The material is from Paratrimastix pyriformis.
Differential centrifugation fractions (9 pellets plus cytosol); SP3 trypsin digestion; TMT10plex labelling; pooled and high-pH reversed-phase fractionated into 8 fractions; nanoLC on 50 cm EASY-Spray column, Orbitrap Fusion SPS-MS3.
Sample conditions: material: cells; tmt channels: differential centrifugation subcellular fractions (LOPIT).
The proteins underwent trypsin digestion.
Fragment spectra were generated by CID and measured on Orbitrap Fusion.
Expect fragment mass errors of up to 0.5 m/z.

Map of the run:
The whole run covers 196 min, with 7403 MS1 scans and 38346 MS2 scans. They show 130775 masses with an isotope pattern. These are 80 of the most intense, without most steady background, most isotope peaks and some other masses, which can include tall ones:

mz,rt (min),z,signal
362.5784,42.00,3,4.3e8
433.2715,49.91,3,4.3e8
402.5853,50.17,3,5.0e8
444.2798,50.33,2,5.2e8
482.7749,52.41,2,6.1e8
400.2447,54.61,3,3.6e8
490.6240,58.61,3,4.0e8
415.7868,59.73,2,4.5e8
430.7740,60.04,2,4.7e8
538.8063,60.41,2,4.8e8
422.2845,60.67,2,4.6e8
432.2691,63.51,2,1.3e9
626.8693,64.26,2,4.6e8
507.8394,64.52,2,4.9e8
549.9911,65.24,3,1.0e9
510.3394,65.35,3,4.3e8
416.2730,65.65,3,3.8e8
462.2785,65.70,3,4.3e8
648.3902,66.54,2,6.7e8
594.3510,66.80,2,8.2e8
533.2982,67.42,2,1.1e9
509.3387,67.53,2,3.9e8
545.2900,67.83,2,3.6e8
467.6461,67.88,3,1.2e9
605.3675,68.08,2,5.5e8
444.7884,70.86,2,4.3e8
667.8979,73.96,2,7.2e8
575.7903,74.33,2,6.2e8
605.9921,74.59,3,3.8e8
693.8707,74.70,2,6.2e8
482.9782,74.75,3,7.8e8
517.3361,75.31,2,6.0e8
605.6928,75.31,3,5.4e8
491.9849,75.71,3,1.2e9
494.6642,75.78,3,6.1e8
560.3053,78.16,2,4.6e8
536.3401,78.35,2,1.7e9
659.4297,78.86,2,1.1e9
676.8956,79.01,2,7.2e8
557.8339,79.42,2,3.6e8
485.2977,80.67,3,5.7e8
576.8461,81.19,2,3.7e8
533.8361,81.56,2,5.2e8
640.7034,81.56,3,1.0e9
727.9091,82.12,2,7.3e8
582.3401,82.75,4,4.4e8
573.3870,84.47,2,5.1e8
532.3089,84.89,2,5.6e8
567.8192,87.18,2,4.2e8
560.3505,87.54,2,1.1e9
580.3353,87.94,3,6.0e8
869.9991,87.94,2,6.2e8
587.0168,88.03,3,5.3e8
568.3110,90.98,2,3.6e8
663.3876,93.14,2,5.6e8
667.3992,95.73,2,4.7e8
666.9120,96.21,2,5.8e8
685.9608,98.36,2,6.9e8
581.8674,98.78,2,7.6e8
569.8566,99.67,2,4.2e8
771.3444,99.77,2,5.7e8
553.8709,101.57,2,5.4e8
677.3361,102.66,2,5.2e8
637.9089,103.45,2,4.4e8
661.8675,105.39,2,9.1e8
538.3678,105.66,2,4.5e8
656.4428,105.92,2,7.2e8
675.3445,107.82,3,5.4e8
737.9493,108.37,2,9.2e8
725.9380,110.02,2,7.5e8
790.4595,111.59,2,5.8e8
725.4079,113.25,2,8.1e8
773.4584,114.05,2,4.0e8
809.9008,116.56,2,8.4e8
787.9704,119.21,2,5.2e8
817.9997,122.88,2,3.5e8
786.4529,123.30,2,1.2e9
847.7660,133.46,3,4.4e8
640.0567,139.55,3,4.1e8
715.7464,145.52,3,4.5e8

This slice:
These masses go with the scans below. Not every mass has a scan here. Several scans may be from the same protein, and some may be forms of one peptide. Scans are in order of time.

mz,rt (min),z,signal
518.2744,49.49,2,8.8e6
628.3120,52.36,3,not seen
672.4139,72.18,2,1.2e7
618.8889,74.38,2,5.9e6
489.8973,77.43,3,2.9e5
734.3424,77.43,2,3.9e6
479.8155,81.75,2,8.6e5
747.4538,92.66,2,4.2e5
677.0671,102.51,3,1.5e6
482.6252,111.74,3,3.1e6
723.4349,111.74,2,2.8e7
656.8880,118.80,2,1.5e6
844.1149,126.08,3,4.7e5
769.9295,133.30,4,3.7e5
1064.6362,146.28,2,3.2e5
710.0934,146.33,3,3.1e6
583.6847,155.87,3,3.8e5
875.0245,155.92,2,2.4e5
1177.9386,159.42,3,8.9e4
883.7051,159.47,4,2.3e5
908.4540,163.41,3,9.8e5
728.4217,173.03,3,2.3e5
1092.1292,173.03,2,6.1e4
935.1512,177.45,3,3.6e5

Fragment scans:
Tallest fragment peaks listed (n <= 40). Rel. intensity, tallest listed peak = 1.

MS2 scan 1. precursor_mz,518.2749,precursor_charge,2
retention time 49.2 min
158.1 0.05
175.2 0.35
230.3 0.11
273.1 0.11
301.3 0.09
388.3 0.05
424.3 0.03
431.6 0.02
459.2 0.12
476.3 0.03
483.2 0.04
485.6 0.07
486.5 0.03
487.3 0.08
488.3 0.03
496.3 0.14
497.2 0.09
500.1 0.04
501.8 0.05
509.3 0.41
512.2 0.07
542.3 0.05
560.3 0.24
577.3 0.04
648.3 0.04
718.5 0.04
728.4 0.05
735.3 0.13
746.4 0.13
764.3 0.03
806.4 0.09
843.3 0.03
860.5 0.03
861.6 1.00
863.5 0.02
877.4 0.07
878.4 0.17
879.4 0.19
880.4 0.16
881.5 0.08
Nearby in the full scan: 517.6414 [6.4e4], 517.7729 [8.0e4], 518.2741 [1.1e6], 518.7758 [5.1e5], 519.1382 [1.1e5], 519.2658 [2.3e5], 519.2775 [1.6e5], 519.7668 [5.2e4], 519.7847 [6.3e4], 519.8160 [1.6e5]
Fragment matches:
- 175.2: y1 +R
- 476.3: y3 +WD
- 735.3: y6 +TAS
- 301.3: b1 +(tmt)-A
- 560.3: b4 +TAS
- 746.4: b5 +W
- 861.6: b6 +D
- 158.1: y1-NH3
- 459.2: y3-NH3
- 542.3: b4-H2O
- 728.4: b5-H2O
- 273.1: a1 or y2-NH3
- 509.3: precursor-H2O²⁺
Candidate sequences:
1. (tmt)-ATASWDR [50%]
Protein: Lysine methyltransferase (PAPYR_2604, A0ABQ8UPN8), if the peptide is right

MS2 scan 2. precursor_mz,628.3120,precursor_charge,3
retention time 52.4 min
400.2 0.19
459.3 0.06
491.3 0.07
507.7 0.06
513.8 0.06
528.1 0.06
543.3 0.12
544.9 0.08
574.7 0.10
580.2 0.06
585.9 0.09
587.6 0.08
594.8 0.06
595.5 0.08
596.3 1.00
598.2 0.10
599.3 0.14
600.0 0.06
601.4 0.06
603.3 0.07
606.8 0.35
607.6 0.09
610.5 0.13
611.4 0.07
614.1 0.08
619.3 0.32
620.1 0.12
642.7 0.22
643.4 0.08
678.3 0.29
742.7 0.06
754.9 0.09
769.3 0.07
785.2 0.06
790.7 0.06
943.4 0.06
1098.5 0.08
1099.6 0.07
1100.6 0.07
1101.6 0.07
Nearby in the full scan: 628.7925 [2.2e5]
Fragment matches:
- 400.2: y4
- 528.1: y5 +Q
- 599.3: y6 +A
- 603.3: y13²⁺
- 943.4: b6
- 543.3: b8²⁺ +AA
- 642.7: b10²⁺ +QA
- 598.2: b9-H2O²⁺
- 678.3: b3 or b11²⁺
Candidate sequences:
1. (tmt)-C(cam)C(cam)QPPAAAQAAQPAGR [90%]
Protein: Splicing factor (PAPYR_1331, A0ABQ8UVK5)

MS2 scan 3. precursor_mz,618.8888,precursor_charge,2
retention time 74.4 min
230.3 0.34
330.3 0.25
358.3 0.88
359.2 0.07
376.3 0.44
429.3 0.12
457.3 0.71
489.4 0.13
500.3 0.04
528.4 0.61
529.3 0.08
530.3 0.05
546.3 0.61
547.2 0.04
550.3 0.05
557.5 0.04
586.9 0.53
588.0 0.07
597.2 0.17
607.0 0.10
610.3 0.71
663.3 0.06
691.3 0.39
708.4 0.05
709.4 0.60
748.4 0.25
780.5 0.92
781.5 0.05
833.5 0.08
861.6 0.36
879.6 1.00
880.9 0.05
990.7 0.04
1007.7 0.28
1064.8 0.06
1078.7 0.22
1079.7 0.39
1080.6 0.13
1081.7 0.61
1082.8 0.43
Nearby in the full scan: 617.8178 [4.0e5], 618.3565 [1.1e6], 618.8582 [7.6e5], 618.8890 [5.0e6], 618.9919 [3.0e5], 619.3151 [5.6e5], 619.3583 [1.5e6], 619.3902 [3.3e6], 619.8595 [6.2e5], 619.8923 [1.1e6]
Fragment matches:
- 376.3: y1 +K(tmt)
- 489.4: y2 +I
- 546.3: y3 +G
- 709.4: y4 +Y
- 780.5: y5 +A
- 879.6: y6 +V
- 358.3: b1 +(tmt)-Q
- 457.3: b2 +V
- 528.4: b3 +A
- 691.3: b4 +Y
- 748.4: b5 +G
- 861.6: b6 +I
- 330.3: a1
- 429.3: a2
- 500.3: a3
- 663.3: a4
- 833.5: a6
- 610.3: precursor-H2O²⁺
- 547.2: y3+i
- 781.5: y5+i
Candidate sequences:
1. (tmt)-QVAYGIK(tmt) [98%]
Protein: DNA-directed RNA polymerase I subunit RPA49 (PAPYR_5341, A0ABQ8UHY2)

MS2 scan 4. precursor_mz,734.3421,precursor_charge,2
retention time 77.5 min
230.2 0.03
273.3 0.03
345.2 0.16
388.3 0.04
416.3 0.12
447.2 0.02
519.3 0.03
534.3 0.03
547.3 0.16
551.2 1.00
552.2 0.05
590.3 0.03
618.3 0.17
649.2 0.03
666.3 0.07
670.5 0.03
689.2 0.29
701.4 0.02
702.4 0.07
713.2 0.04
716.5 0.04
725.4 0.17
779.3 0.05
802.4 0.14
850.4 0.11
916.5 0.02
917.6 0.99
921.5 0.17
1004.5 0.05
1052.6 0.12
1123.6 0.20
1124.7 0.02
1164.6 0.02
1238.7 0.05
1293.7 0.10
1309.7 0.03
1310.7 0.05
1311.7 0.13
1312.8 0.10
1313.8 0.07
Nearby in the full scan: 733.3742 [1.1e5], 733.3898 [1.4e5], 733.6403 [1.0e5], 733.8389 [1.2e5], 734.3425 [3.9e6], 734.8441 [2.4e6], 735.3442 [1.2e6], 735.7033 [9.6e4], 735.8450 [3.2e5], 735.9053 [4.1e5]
Fragment matches:
- 551.2: y4
- 666.3: y5 +D
- 779.3: y6 +L
- 850.4: y7 +A
- 921.5: y8 +A
- 1052.6: y9 +M
- 1123.6: y10 +A
- 345.2: b1 +(tmt)-D
- 416.3: b2 +A
- 547.3: b3 +M
- 618.3: b4 +A
- 689.2: b5 +A
- 802.4: b6 +L
- 917.6: b7 +D
- 1004.5: b8 +S
- 1164.6: b9 +C(cam)
- 1293.7: b10 +E
- 447.2: y3-NH3
- 534.3: y4-NH3
- 649.2: y5-NH3
- 388.3: a2
- 519.3: a3
- 590.3: a4
- 725.4: precursor-H2O²⁺
- 552.2: y4+i
- 1124.7: y10+i
Candidate sequences:
1. (tmt)-DAMAALDSC(cam)ER [99%]
Protein: Succinate-semialdehyde dehydrogenase, mitochondrial (PAPYR_4398, A0ABQ8UMG2)

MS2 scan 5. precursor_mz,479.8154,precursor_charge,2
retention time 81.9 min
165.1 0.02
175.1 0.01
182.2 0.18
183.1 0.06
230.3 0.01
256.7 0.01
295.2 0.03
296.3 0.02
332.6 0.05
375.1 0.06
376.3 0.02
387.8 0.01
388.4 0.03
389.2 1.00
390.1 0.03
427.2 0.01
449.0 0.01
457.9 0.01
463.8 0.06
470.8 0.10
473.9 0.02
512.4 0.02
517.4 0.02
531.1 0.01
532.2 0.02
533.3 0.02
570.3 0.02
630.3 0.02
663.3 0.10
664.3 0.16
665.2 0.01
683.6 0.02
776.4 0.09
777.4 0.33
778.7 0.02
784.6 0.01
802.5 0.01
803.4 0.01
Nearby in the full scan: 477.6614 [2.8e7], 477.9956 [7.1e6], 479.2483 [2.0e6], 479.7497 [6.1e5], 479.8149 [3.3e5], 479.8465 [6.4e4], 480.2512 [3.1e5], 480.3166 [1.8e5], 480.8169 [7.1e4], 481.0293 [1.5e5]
Fragment matches:
- 389.2: y3 +LTR
- 570.3: b4
- 683.6: b5 +L
- 470.8: precursor-H2O²⁺
- 390.1: y3+i
Candidate sequences:
1. (tmt)-VLGALTR [75%]
Protein: Tubulin tyrosine ligase-related (PAPYR_2373, A0ABQ8UQ86), if the peptide is right

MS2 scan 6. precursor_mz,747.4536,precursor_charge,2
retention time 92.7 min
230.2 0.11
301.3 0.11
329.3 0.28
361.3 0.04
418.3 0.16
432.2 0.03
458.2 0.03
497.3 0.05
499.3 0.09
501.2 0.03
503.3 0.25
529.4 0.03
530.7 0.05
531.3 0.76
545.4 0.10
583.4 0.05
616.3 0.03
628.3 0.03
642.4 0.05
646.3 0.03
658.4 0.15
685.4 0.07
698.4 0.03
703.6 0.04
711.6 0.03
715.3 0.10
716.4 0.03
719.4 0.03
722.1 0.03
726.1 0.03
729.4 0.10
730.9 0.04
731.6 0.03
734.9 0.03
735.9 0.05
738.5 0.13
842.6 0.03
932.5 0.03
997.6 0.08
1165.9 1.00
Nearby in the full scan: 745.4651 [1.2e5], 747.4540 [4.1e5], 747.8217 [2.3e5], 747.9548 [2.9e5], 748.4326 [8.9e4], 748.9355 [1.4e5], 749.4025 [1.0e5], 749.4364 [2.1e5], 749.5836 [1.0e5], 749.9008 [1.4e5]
Fragment matches:
- 616.3: y5
- 715.3: y6 +V
- 997.6: y10
- 499.3: y10²⁺
- 1165.9: y12 +PA
- 583.4: y12²⁺
- 329.3: b1 +(tmt)-V
- 698.4: y6-NH3
- 301.3: a1
- 738.5: precursor-H2O²⁺
- 716.4: y6+i
Candidate sequences:
1. (tmt)-VPAPAGGVTIQVR [55%]
Protein: NSFL1 cofactor p47 (PAPYR_1054, A0ABQ8UTG2), if the peptide is right

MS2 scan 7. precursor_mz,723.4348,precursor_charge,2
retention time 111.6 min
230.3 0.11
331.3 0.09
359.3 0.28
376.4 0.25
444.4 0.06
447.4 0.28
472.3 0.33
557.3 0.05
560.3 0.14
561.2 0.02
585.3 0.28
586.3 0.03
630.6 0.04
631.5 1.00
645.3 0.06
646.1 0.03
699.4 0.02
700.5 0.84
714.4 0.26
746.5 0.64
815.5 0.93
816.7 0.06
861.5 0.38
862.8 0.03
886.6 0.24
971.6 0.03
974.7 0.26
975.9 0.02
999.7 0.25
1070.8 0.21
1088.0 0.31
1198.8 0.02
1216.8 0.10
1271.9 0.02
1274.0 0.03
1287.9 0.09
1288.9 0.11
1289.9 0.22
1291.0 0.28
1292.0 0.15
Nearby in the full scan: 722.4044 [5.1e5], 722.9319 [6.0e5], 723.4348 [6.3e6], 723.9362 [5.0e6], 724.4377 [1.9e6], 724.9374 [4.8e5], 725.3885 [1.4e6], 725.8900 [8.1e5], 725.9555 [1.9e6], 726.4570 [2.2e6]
Fragment matches:
- 376.4: y1 +K(tmt)
- 447.4: y2 +A
- 560.3: y3 +L
- 631.5: y4 +A
- 746.5: y5 +D
- 861.5: y6 +D
- 974.7: y7 +I
- 359.3: b1 +(tmt)-E
- 472.3: b2 +L
- 585.3: b3 +I
- 700.5: b4 +D
- 815.5: b5 +D
- 886.6: b6 +A
- 999.7: b7 +L
- 331.3: a1
- 444.4: a2
- 557.3: a3
- 971.6: a7
- 1070.8: b8 or y8-NH3
- 714.4: precursor-H2O²⁺
- 561.2: y3+i
- 586.3: b3+i
Candidate sequences:
1. (tmt)-ELIDDALAK(tmt) [99%]
Protein: Succinate-semialdehyde dehydrogenase, mitochondrial (PAPYR_4398, A0ABQ8UMG2)

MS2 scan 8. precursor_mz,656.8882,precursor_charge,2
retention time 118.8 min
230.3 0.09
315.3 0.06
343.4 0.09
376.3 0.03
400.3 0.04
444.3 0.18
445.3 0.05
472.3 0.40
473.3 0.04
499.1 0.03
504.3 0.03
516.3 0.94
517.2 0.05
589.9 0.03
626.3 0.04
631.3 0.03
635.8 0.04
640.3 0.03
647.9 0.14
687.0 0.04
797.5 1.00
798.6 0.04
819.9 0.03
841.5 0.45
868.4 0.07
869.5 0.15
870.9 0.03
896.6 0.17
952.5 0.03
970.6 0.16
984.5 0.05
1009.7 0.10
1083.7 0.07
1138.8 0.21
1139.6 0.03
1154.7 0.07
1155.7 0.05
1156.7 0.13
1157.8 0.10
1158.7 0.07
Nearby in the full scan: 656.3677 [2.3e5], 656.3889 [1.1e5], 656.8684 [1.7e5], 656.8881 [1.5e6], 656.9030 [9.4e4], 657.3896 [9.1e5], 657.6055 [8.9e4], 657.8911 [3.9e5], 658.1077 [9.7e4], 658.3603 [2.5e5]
Fragment matches:
- 516.3: y4
- 631.3: y5 +D
- 841.5: y7 +PL
- 970.6: y8 +E
- 343.4: b1 +(tmt)-L
- 472.3: b2 +E
- 797.5: b5 +PLD
- 896.6: b6 +V
- 1009.7: b7 +L
- 1138.8: b8 +E
- 400.3: y3-NH3
- 952.5: y8-H2O
- 315.3: a1
- 444.3: a2
- 647.9: precursor-H2O²⁺
- 473.3: b2+i
- 517.2: y4+i
- 798.6: b5+i
- 1139.6: b8+i
Candidate sequences:
1. (tmt)-LEPLDVLER [99%]
Protein: DNA polymerase delta small subunit (PAPYR_3995, A0ABQ8UT57)

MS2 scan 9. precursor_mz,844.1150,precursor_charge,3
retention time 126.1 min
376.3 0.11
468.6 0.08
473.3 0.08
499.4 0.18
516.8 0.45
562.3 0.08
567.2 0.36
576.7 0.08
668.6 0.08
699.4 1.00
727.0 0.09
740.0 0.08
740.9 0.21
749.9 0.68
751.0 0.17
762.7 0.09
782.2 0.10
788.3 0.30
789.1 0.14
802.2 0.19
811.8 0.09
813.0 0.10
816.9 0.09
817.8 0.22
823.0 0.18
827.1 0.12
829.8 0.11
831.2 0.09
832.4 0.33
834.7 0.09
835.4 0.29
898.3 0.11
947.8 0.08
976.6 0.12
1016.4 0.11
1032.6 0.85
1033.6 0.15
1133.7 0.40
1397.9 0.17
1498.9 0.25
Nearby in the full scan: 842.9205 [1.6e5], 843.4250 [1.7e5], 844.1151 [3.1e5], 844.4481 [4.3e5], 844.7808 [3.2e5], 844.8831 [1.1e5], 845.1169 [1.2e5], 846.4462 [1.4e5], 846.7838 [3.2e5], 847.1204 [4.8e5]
Fragment matches:
- 376.3: y1 +K(tmt)
- 562.3: y3 +AD
- 788.3: y5 +PE
- 468.6: y6²⁺ +M(ox)
- 1032.6: y7 +P
- 516.8: y7²⁺
- 1133.7: y8 +T
- 567.2: y8²⁺
- 1016.4: y16²⁺
- 499.4: b3 +(tmt)-VGL
- 1397.9: b11
- 699.4: b11²⁺
- 1498.9: b12 +T
- 749.9: b12²⁺
- 473.3: y2-H2O
- 740.9: b12-H2O²⁺
- 1033.6: y7+i
Candidate sequences:
1. (tmt)-VGLPWTEGTNITPM(ox)PEADK(tmt) [90%]
Protein: Succinate-semialdehyde dehydrogenase, mitochondrial (PAPYR_4398, A0ABQ8UMG2)

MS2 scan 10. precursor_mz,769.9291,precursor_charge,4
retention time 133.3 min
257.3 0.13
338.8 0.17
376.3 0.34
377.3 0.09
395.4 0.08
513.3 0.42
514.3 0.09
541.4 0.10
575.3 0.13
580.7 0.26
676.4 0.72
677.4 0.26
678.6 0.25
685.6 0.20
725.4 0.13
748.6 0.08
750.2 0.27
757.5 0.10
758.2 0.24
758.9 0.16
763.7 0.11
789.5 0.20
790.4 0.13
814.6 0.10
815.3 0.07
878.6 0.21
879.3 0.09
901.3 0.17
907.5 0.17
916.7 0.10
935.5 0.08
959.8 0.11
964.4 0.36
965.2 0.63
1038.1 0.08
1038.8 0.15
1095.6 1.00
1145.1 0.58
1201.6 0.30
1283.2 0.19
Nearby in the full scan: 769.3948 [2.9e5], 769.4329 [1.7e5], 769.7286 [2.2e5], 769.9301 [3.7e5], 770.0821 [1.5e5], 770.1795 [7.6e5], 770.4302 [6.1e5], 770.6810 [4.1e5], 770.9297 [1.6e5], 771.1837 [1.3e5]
Fragment matches:
- 376.3: y1 +K(tmt)
- 513.3: y2 +H
- 257.3: y2²⁺
- 676.4: y3 +Y
- 338.8: y3²⁺
- 789.5: y4 +I
- 395.4: y4²⁺
- 575.3: y7²⁺ +FNV
- 725.4: y10²⁺ +QGD
- 959.8: y14²⁺
- 541.4: b3 +(tmt)-VVI
- 916.7: b6 +IDF
- 580.7: b8²⁺ +SR
- 685.6: b10²⁺ +PI
- 750.2: b11²⁺ +E
- 814.6: b12²⁺ +E
- 878.6: b13²⁺ +Q
- 907.5: b14²⁺ +G
- 964.4: b15²⁺ +D
- 1095.6: b17²⁺ +FN
- 1145.1: b18²⁺ +V
- 1201.6: b19²⁺ +I
- 1283.2: b20²⁺ +Y
- 901.3: b21³⁺ +H
- 377.3: y1+i
- 514.3: y2+i
- 677.4: y3+i
- 790.4: y4+i
Candidate sequences:
1. (tmt)-VVIIDFSRPIEEQGDFNVIYHK(tmt) [99%]
Protein: Inositol-tetrakisphosphate 1-kinase 3 (PAPYR_8599, A0ABQ8UBS3)

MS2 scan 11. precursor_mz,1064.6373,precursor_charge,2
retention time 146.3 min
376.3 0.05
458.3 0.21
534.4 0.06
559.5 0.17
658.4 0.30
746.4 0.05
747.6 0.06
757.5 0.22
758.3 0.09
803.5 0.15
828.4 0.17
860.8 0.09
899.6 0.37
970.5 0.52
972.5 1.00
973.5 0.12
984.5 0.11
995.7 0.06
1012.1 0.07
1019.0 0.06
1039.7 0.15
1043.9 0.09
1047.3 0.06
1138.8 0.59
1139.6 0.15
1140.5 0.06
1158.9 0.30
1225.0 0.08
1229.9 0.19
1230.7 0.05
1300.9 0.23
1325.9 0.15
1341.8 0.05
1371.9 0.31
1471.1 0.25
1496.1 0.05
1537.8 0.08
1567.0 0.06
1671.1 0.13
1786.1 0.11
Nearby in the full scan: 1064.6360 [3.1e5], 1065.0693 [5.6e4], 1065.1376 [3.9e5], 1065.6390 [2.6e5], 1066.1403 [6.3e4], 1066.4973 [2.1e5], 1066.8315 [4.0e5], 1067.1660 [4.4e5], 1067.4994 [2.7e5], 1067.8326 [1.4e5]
Fragment matches:
- 376.3: y1 +K(tmt)
- 534.4: y3 +AS
- 746.4: y5 +LV
- 972.5: y7 +PE
- 1158.9: y9 +SV
- 1229.9: y10 +A
- 1300.9: y11 +A
- 1371.9: y12 +A
- 1471.1: y13 +V
- 1671.1: y15 +TV
- 1786.1: y16 +D
- 458.3: b2 +(tmt)-ID
- 559.5: b3 +T
- 658.4: b4 +V
- 757.5: b5 +V
- 828.4: b6 +A
- 899.6: b7 +A
- 970.5: b8 +A
- 1496.1: b13
- 1039.7: b9-H2O
- 1138.8: b10-H2O
- 1567.0: a14
- 973.5: y7+i
- 1139.6: b10-H2O+i
Candidate sequences:
1. (tmt)-IDTVVAAASVPELVASK(tmt) [99%]
Protein: DNA-directed RNA polymerase I subunit RPA49 (PAPYR_5341, A0ABQ8UHY2)

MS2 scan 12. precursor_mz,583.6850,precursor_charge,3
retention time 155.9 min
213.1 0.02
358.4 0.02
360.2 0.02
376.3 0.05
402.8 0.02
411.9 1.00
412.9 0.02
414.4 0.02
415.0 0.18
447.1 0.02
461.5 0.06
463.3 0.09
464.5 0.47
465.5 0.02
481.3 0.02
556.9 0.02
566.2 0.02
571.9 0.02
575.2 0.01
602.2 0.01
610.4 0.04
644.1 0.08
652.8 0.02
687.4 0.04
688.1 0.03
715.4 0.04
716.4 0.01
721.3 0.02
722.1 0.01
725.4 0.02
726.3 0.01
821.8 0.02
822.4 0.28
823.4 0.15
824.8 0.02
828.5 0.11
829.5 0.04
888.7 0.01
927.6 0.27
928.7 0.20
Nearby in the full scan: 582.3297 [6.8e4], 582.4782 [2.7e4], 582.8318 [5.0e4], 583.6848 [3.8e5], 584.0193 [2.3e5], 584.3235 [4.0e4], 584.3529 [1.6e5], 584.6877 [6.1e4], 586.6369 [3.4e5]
Fragment matches:
- 376.3: y1 +K(tmt)
- 463.3: y2 +S
- 610.4: y3 +F
- 725.4: y4 +D
- 822.4: y5 +P
- 411.9: y5²⁺
- 461.5: y6²⁺ +V
- 715.4: b4
- 828.5: b5 +L
- 415.0: b5²⁺
- 927.6: b6 +V
- 464.5: b6²⁺
- 644.1: b9²⁺ +PDF
- 402.8: y5-H2O²⁺
- 716.4: b4+i
- 823.4: y5+i
- 829.5: b5+i
- 928.7: b6+i
Candidate sequences:
1. (tmt)-VLC(cam)LLVPDFSK(tmt) [99%]
Protein: DNA polymerase delta small subunit (PAPYR_3995, A0ABQ8UT57)

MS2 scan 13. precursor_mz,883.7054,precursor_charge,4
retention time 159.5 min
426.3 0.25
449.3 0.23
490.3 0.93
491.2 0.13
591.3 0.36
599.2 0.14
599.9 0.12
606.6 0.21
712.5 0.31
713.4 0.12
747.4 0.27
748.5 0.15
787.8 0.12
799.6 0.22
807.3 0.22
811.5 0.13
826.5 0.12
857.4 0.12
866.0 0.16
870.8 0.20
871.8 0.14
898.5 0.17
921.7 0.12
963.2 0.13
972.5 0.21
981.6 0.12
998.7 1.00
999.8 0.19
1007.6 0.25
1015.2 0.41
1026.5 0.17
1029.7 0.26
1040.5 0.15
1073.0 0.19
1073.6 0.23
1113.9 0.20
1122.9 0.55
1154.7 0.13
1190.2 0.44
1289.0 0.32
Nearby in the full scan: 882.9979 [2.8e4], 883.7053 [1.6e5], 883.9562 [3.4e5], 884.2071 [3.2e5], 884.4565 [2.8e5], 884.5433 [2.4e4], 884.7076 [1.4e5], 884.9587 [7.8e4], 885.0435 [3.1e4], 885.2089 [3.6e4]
Fragment matches:
- 490.3: y4
- 591.3: y5 +T
- 747.4: y7 +GV
- 1007.6: y9 +LF
- 1040.5: y19²⁺
- 712.5: b5
- 826.5: b6 +N
- 1026.5: b8 +AE
- 1154.7: b9 +Q
- 921.7: b16²⁺
- 1073.0: b19²⁺ +TAM
- 1122.9: b20²⁺ +V
- 963.2: b17-H2O²⁺
- 998.7: b18-H2O²⁺
- 491.2: y4+i
- 713.4: b5+i
- 748.5: y7+i
Candidate sequences:
1. (tmt)-GAQILNAEQGGGQC(cam)VETAMVPAILFGVTPAM(ox)R [90%]
Protein: Succinate-semialdehyde dehydrogenase, mitochondrial (PAPYR_4398, A0ABQ8UMG2)

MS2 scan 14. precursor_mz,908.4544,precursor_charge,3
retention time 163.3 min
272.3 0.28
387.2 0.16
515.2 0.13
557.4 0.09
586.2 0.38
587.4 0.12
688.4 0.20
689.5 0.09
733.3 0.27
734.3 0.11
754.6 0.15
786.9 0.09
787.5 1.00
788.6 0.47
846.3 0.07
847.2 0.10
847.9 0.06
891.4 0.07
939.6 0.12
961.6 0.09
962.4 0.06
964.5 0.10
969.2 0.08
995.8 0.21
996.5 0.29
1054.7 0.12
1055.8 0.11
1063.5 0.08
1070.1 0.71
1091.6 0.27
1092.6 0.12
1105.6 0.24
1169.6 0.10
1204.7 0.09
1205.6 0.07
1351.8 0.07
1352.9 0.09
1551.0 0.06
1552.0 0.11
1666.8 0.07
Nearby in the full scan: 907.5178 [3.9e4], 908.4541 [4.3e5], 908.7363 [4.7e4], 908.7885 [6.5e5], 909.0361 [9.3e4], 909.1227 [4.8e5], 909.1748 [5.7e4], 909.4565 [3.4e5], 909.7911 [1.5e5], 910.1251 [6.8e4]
Fragment matches: no assignments
Candidate sequences: no confident match

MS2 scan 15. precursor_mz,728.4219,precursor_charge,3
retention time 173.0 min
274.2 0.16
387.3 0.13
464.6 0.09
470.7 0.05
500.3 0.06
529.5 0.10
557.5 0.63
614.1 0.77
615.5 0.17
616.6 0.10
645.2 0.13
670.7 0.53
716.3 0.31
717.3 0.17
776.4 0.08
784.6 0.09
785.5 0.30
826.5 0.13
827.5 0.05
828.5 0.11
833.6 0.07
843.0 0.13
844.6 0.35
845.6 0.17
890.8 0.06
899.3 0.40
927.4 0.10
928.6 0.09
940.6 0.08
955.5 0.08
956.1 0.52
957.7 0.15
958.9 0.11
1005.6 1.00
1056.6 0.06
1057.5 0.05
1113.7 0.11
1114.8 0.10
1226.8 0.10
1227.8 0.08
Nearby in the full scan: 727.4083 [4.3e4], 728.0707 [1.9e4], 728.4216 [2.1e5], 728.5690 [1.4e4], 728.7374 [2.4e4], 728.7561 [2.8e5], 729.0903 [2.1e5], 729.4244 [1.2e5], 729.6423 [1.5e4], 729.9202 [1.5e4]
Fragment matches:
- 274.2: y2 +VR
- 387.3: y3 +L
- 500.3: y4 +L
- 615.5: y5 +D
- 716.3: y6 +T
- 844.6: y7 +Q
- 957.7: y8 +L
- 828.5: b5
- 464.6: b6²⁺ +V
- 1056.6: b7 +E
- 1113.7: b8 +G
- 557.5: b8²⁺
- 1226.8: b9 +L
- 614.1: b9²⁺
- 670.7: b10²⁺ +L
- 899.3: b14²⁺
- 955.5: b15²⁺ +L
- 1005.6: b16²⁺ +V
- 826.5: y7-H2O
- 940.6: y8-NH3
- 833.6: b13-H2O²⁺
- 717.3: y6+i
- 845.6: y7+i
- 1057.5: b7+i
- 1227.8: b9+i
Candidate sequences:
1. (tmt)-IQEDLVEGLLQTDLLVR [99%]
Protein: RNA polymerase II-associated protein 1 (PAPYR_1749, A0ABQ8UR95)

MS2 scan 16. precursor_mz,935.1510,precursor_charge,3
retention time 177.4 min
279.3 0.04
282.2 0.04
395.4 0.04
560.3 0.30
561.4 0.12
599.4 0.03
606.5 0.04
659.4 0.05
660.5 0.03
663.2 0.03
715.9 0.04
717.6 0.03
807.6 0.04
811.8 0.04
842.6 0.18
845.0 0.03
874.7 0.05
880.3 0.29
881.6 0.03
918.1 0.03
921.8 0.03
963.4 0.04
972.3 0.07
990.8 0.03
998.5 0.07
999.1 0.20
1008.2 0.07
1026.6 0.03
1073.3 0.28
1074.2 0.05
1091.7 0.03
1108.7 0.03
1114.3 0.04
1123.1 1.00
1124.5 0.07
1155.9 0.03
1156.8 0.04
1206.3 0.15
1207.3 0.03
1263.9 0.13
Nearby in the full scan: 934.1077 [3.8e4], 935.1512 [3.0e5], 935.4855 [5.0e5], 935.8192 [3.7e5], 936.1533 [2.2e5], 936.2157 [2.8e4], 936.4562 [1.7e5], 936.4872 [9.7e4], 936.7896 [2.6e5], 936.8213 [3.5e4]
Against scan 13, the neutral mass is about 728.36 Da lighter. The peaks in common include scan 13's b8 and b19²⁺. Shifted by that mass: that scan's y9 to 279.3 (y2 here).
Fragment matches:
- 279.3: y2 +LF
- 560.3: y5 +PAI
- 659.4: y6 +V
- 1091.7: y10
- 599.4: b4
- 1026.6: b8
- 807.6: b14²⁺
- 1073.3: b19²⁺
- 1206.3: b22²⁺ +VPA
- 561.4: y5+i
- 660.5: y6+i
Candidate sequences:
1. (tmt)-GAQILNAEQGGGQC(cam)VETAMVPAILF [90%]
Protein: Succinate-semialdehyde dehydrogenase, mitochondrial (PAPYR_4398, A0ABQ8UMG2)

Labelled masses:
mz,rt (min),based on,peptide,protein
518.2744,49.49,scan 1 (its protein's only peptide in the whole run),(tmt)-ATASWDR (uncertain),"Lysine methyltransferase (A0ABQ8UPN8), if the peptide is right (rests on one peptide)"
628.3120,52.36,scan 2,(tmt)-C(cam)C(cam)QPPAAAQAAQPAGR,Splicing factor (A0ABQ8UVK5)
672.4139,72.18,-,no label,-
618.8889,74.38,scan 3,(tmt)-QVAYGIK(tmt),DNA-directed RNA polymerase I subunit RPA49 (A0ABQ8UHY2)
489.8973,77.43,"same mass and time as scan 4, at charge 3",(tmt)-DAMAALDSC(cam)ER,"Succinate-semialdehyde dehydrogenase, mitochondrial (A0ABQ8UMG2)"
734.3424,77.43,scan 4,(tmt)-DAMAALDSC(cam)ER,"Succinate-semialdehyde dehydrogenase, mitochondrial (A0ABQ8UMG2)"
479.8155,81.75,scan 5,(tmt)-VLGALTR (uncertain),"Tubulin tyrosine ligase-related (A0ABQ8UQ86), if the peptide is right"
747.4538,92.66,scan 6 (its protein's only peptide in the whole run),(tmt)-VPAPAGGVTIQVR (uncertain),"NSFL1 cofactor p47 (A0ABQ8UTG2), if the peptide is right (rests on one peptide)"
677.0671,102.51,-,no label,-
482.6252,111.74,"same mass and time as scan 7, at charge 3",(tmt)-ELIDDALAK(tmt),"Succinate-semialdehyde dehydrogenase, mitochondrial (A0ABQ8UMG2)"
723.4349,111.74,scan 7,(tmt)-ELIDDALAK(tmt),"Succinate-semialdehyde dehydrogenase, mitochondrial (A0ABQ8UMG2)"
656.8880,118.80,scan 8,(tmt)-LEPLDVLER,DNA polymerase delta small subunit (A0ABQ8UT57)
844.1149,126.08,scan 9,(tmt)-VGLPWTEGTNITPM(ox)PEADK(tmt),"Succinate-semialdehyde dehydrogenase, mitochondrial (A0ABQ8UMG2)"
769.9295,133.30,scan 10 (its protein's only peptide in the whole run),(tmt)-VVIIDFSRPIEEQGDFNVIYHK(tmt),Inositol-tetrakisphosphate 1-kinase 3 (A0ABQ8UBS3) (rests on one peptide)
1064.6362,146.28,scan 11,(tmt)-IDTVVAAASVPELVASK(tmt),DNA-directed RNA polymerase I subunit RPA49 (A0ABQ8UHY2)
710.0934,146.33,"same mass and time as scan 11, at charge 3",(tmt)-IDTVVAAASVPELVASK(tmt),DNA-directed RNA polymerase I subunit RPA49 (A0ABQ8UHY2)
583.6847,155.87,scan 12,(tmt)-VLC(cam)LLVPDFSK(tmt),DNA polymerase delta small subunit (A0ABQ8UT57)
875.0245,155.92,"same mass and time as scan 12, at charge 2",(tmt)-VLC(cam)LLVPDFSK(tmt),DNA polymerase delta small subunit (A0ABQ8UT57)
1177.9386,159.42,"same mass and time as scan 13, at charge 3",(tmt)-GAQILNAEQGGGQC(cam)VETAMVPAILFGVTPAM(ox)R,"Succinate-semialdehyde dehydrogenase, mitochondrial (A0ABQ8UMG2)"
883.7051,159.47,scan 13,(tmt)-GAQILNAEQGGGQC(cam)VETAMVPAILFGVTPAM(ox)R,"Succinate-semialdehyde dehydrogenase, mitochondrial (A0ABQ8UMG2)"
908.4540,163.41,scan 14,no label,-
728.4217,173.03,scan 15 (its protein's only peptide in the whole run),(tmt)-IQEDLVEGLLQTDLLVR,RNA polymerase II-associated protein 1 (A0ABQ8UR95) (rests on one peptide)
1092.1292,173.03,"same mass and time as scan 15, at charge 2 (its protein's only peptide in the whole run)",(tmt)-IQEDLVEGLLQTDLLVR,RNA polymerase II-associated protein 1 (A0ABQ8UR95) (rests on one peptide)
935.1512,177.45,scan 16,(tmt)-GAQILNAEQGGGQC(cam)VETAMVPAILF,"Succinate-semialdehyde dehydrogenase, mitochondrial (A0ABQ8UMG2)"

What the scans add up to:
- Scans 3 and 11: 2 peptides of DNA-directed RNA polymerase I subunit RPA49 (PAPYR_5341, A0ABQ8UHY2). These scans cover residues 147-153 and 157-173 of its 484 residues.
- Scans 4, 7, 9, 13 and 16: 5 peptides of Succinate-semialdehyde dehydrogenase, mitochondrial (PAPYR_4398, A0ABQ8UMG2). These scans cover residues 93-103, 365-383 and 389-429 of its 559 residues.
- Scans 8 and 12: 2 peptides of DNA polymerase delta small subunit (PAPYR_3995, A0ABQ8UT57). These scans cover residues 350-358 and 414-424 of its 486 residues.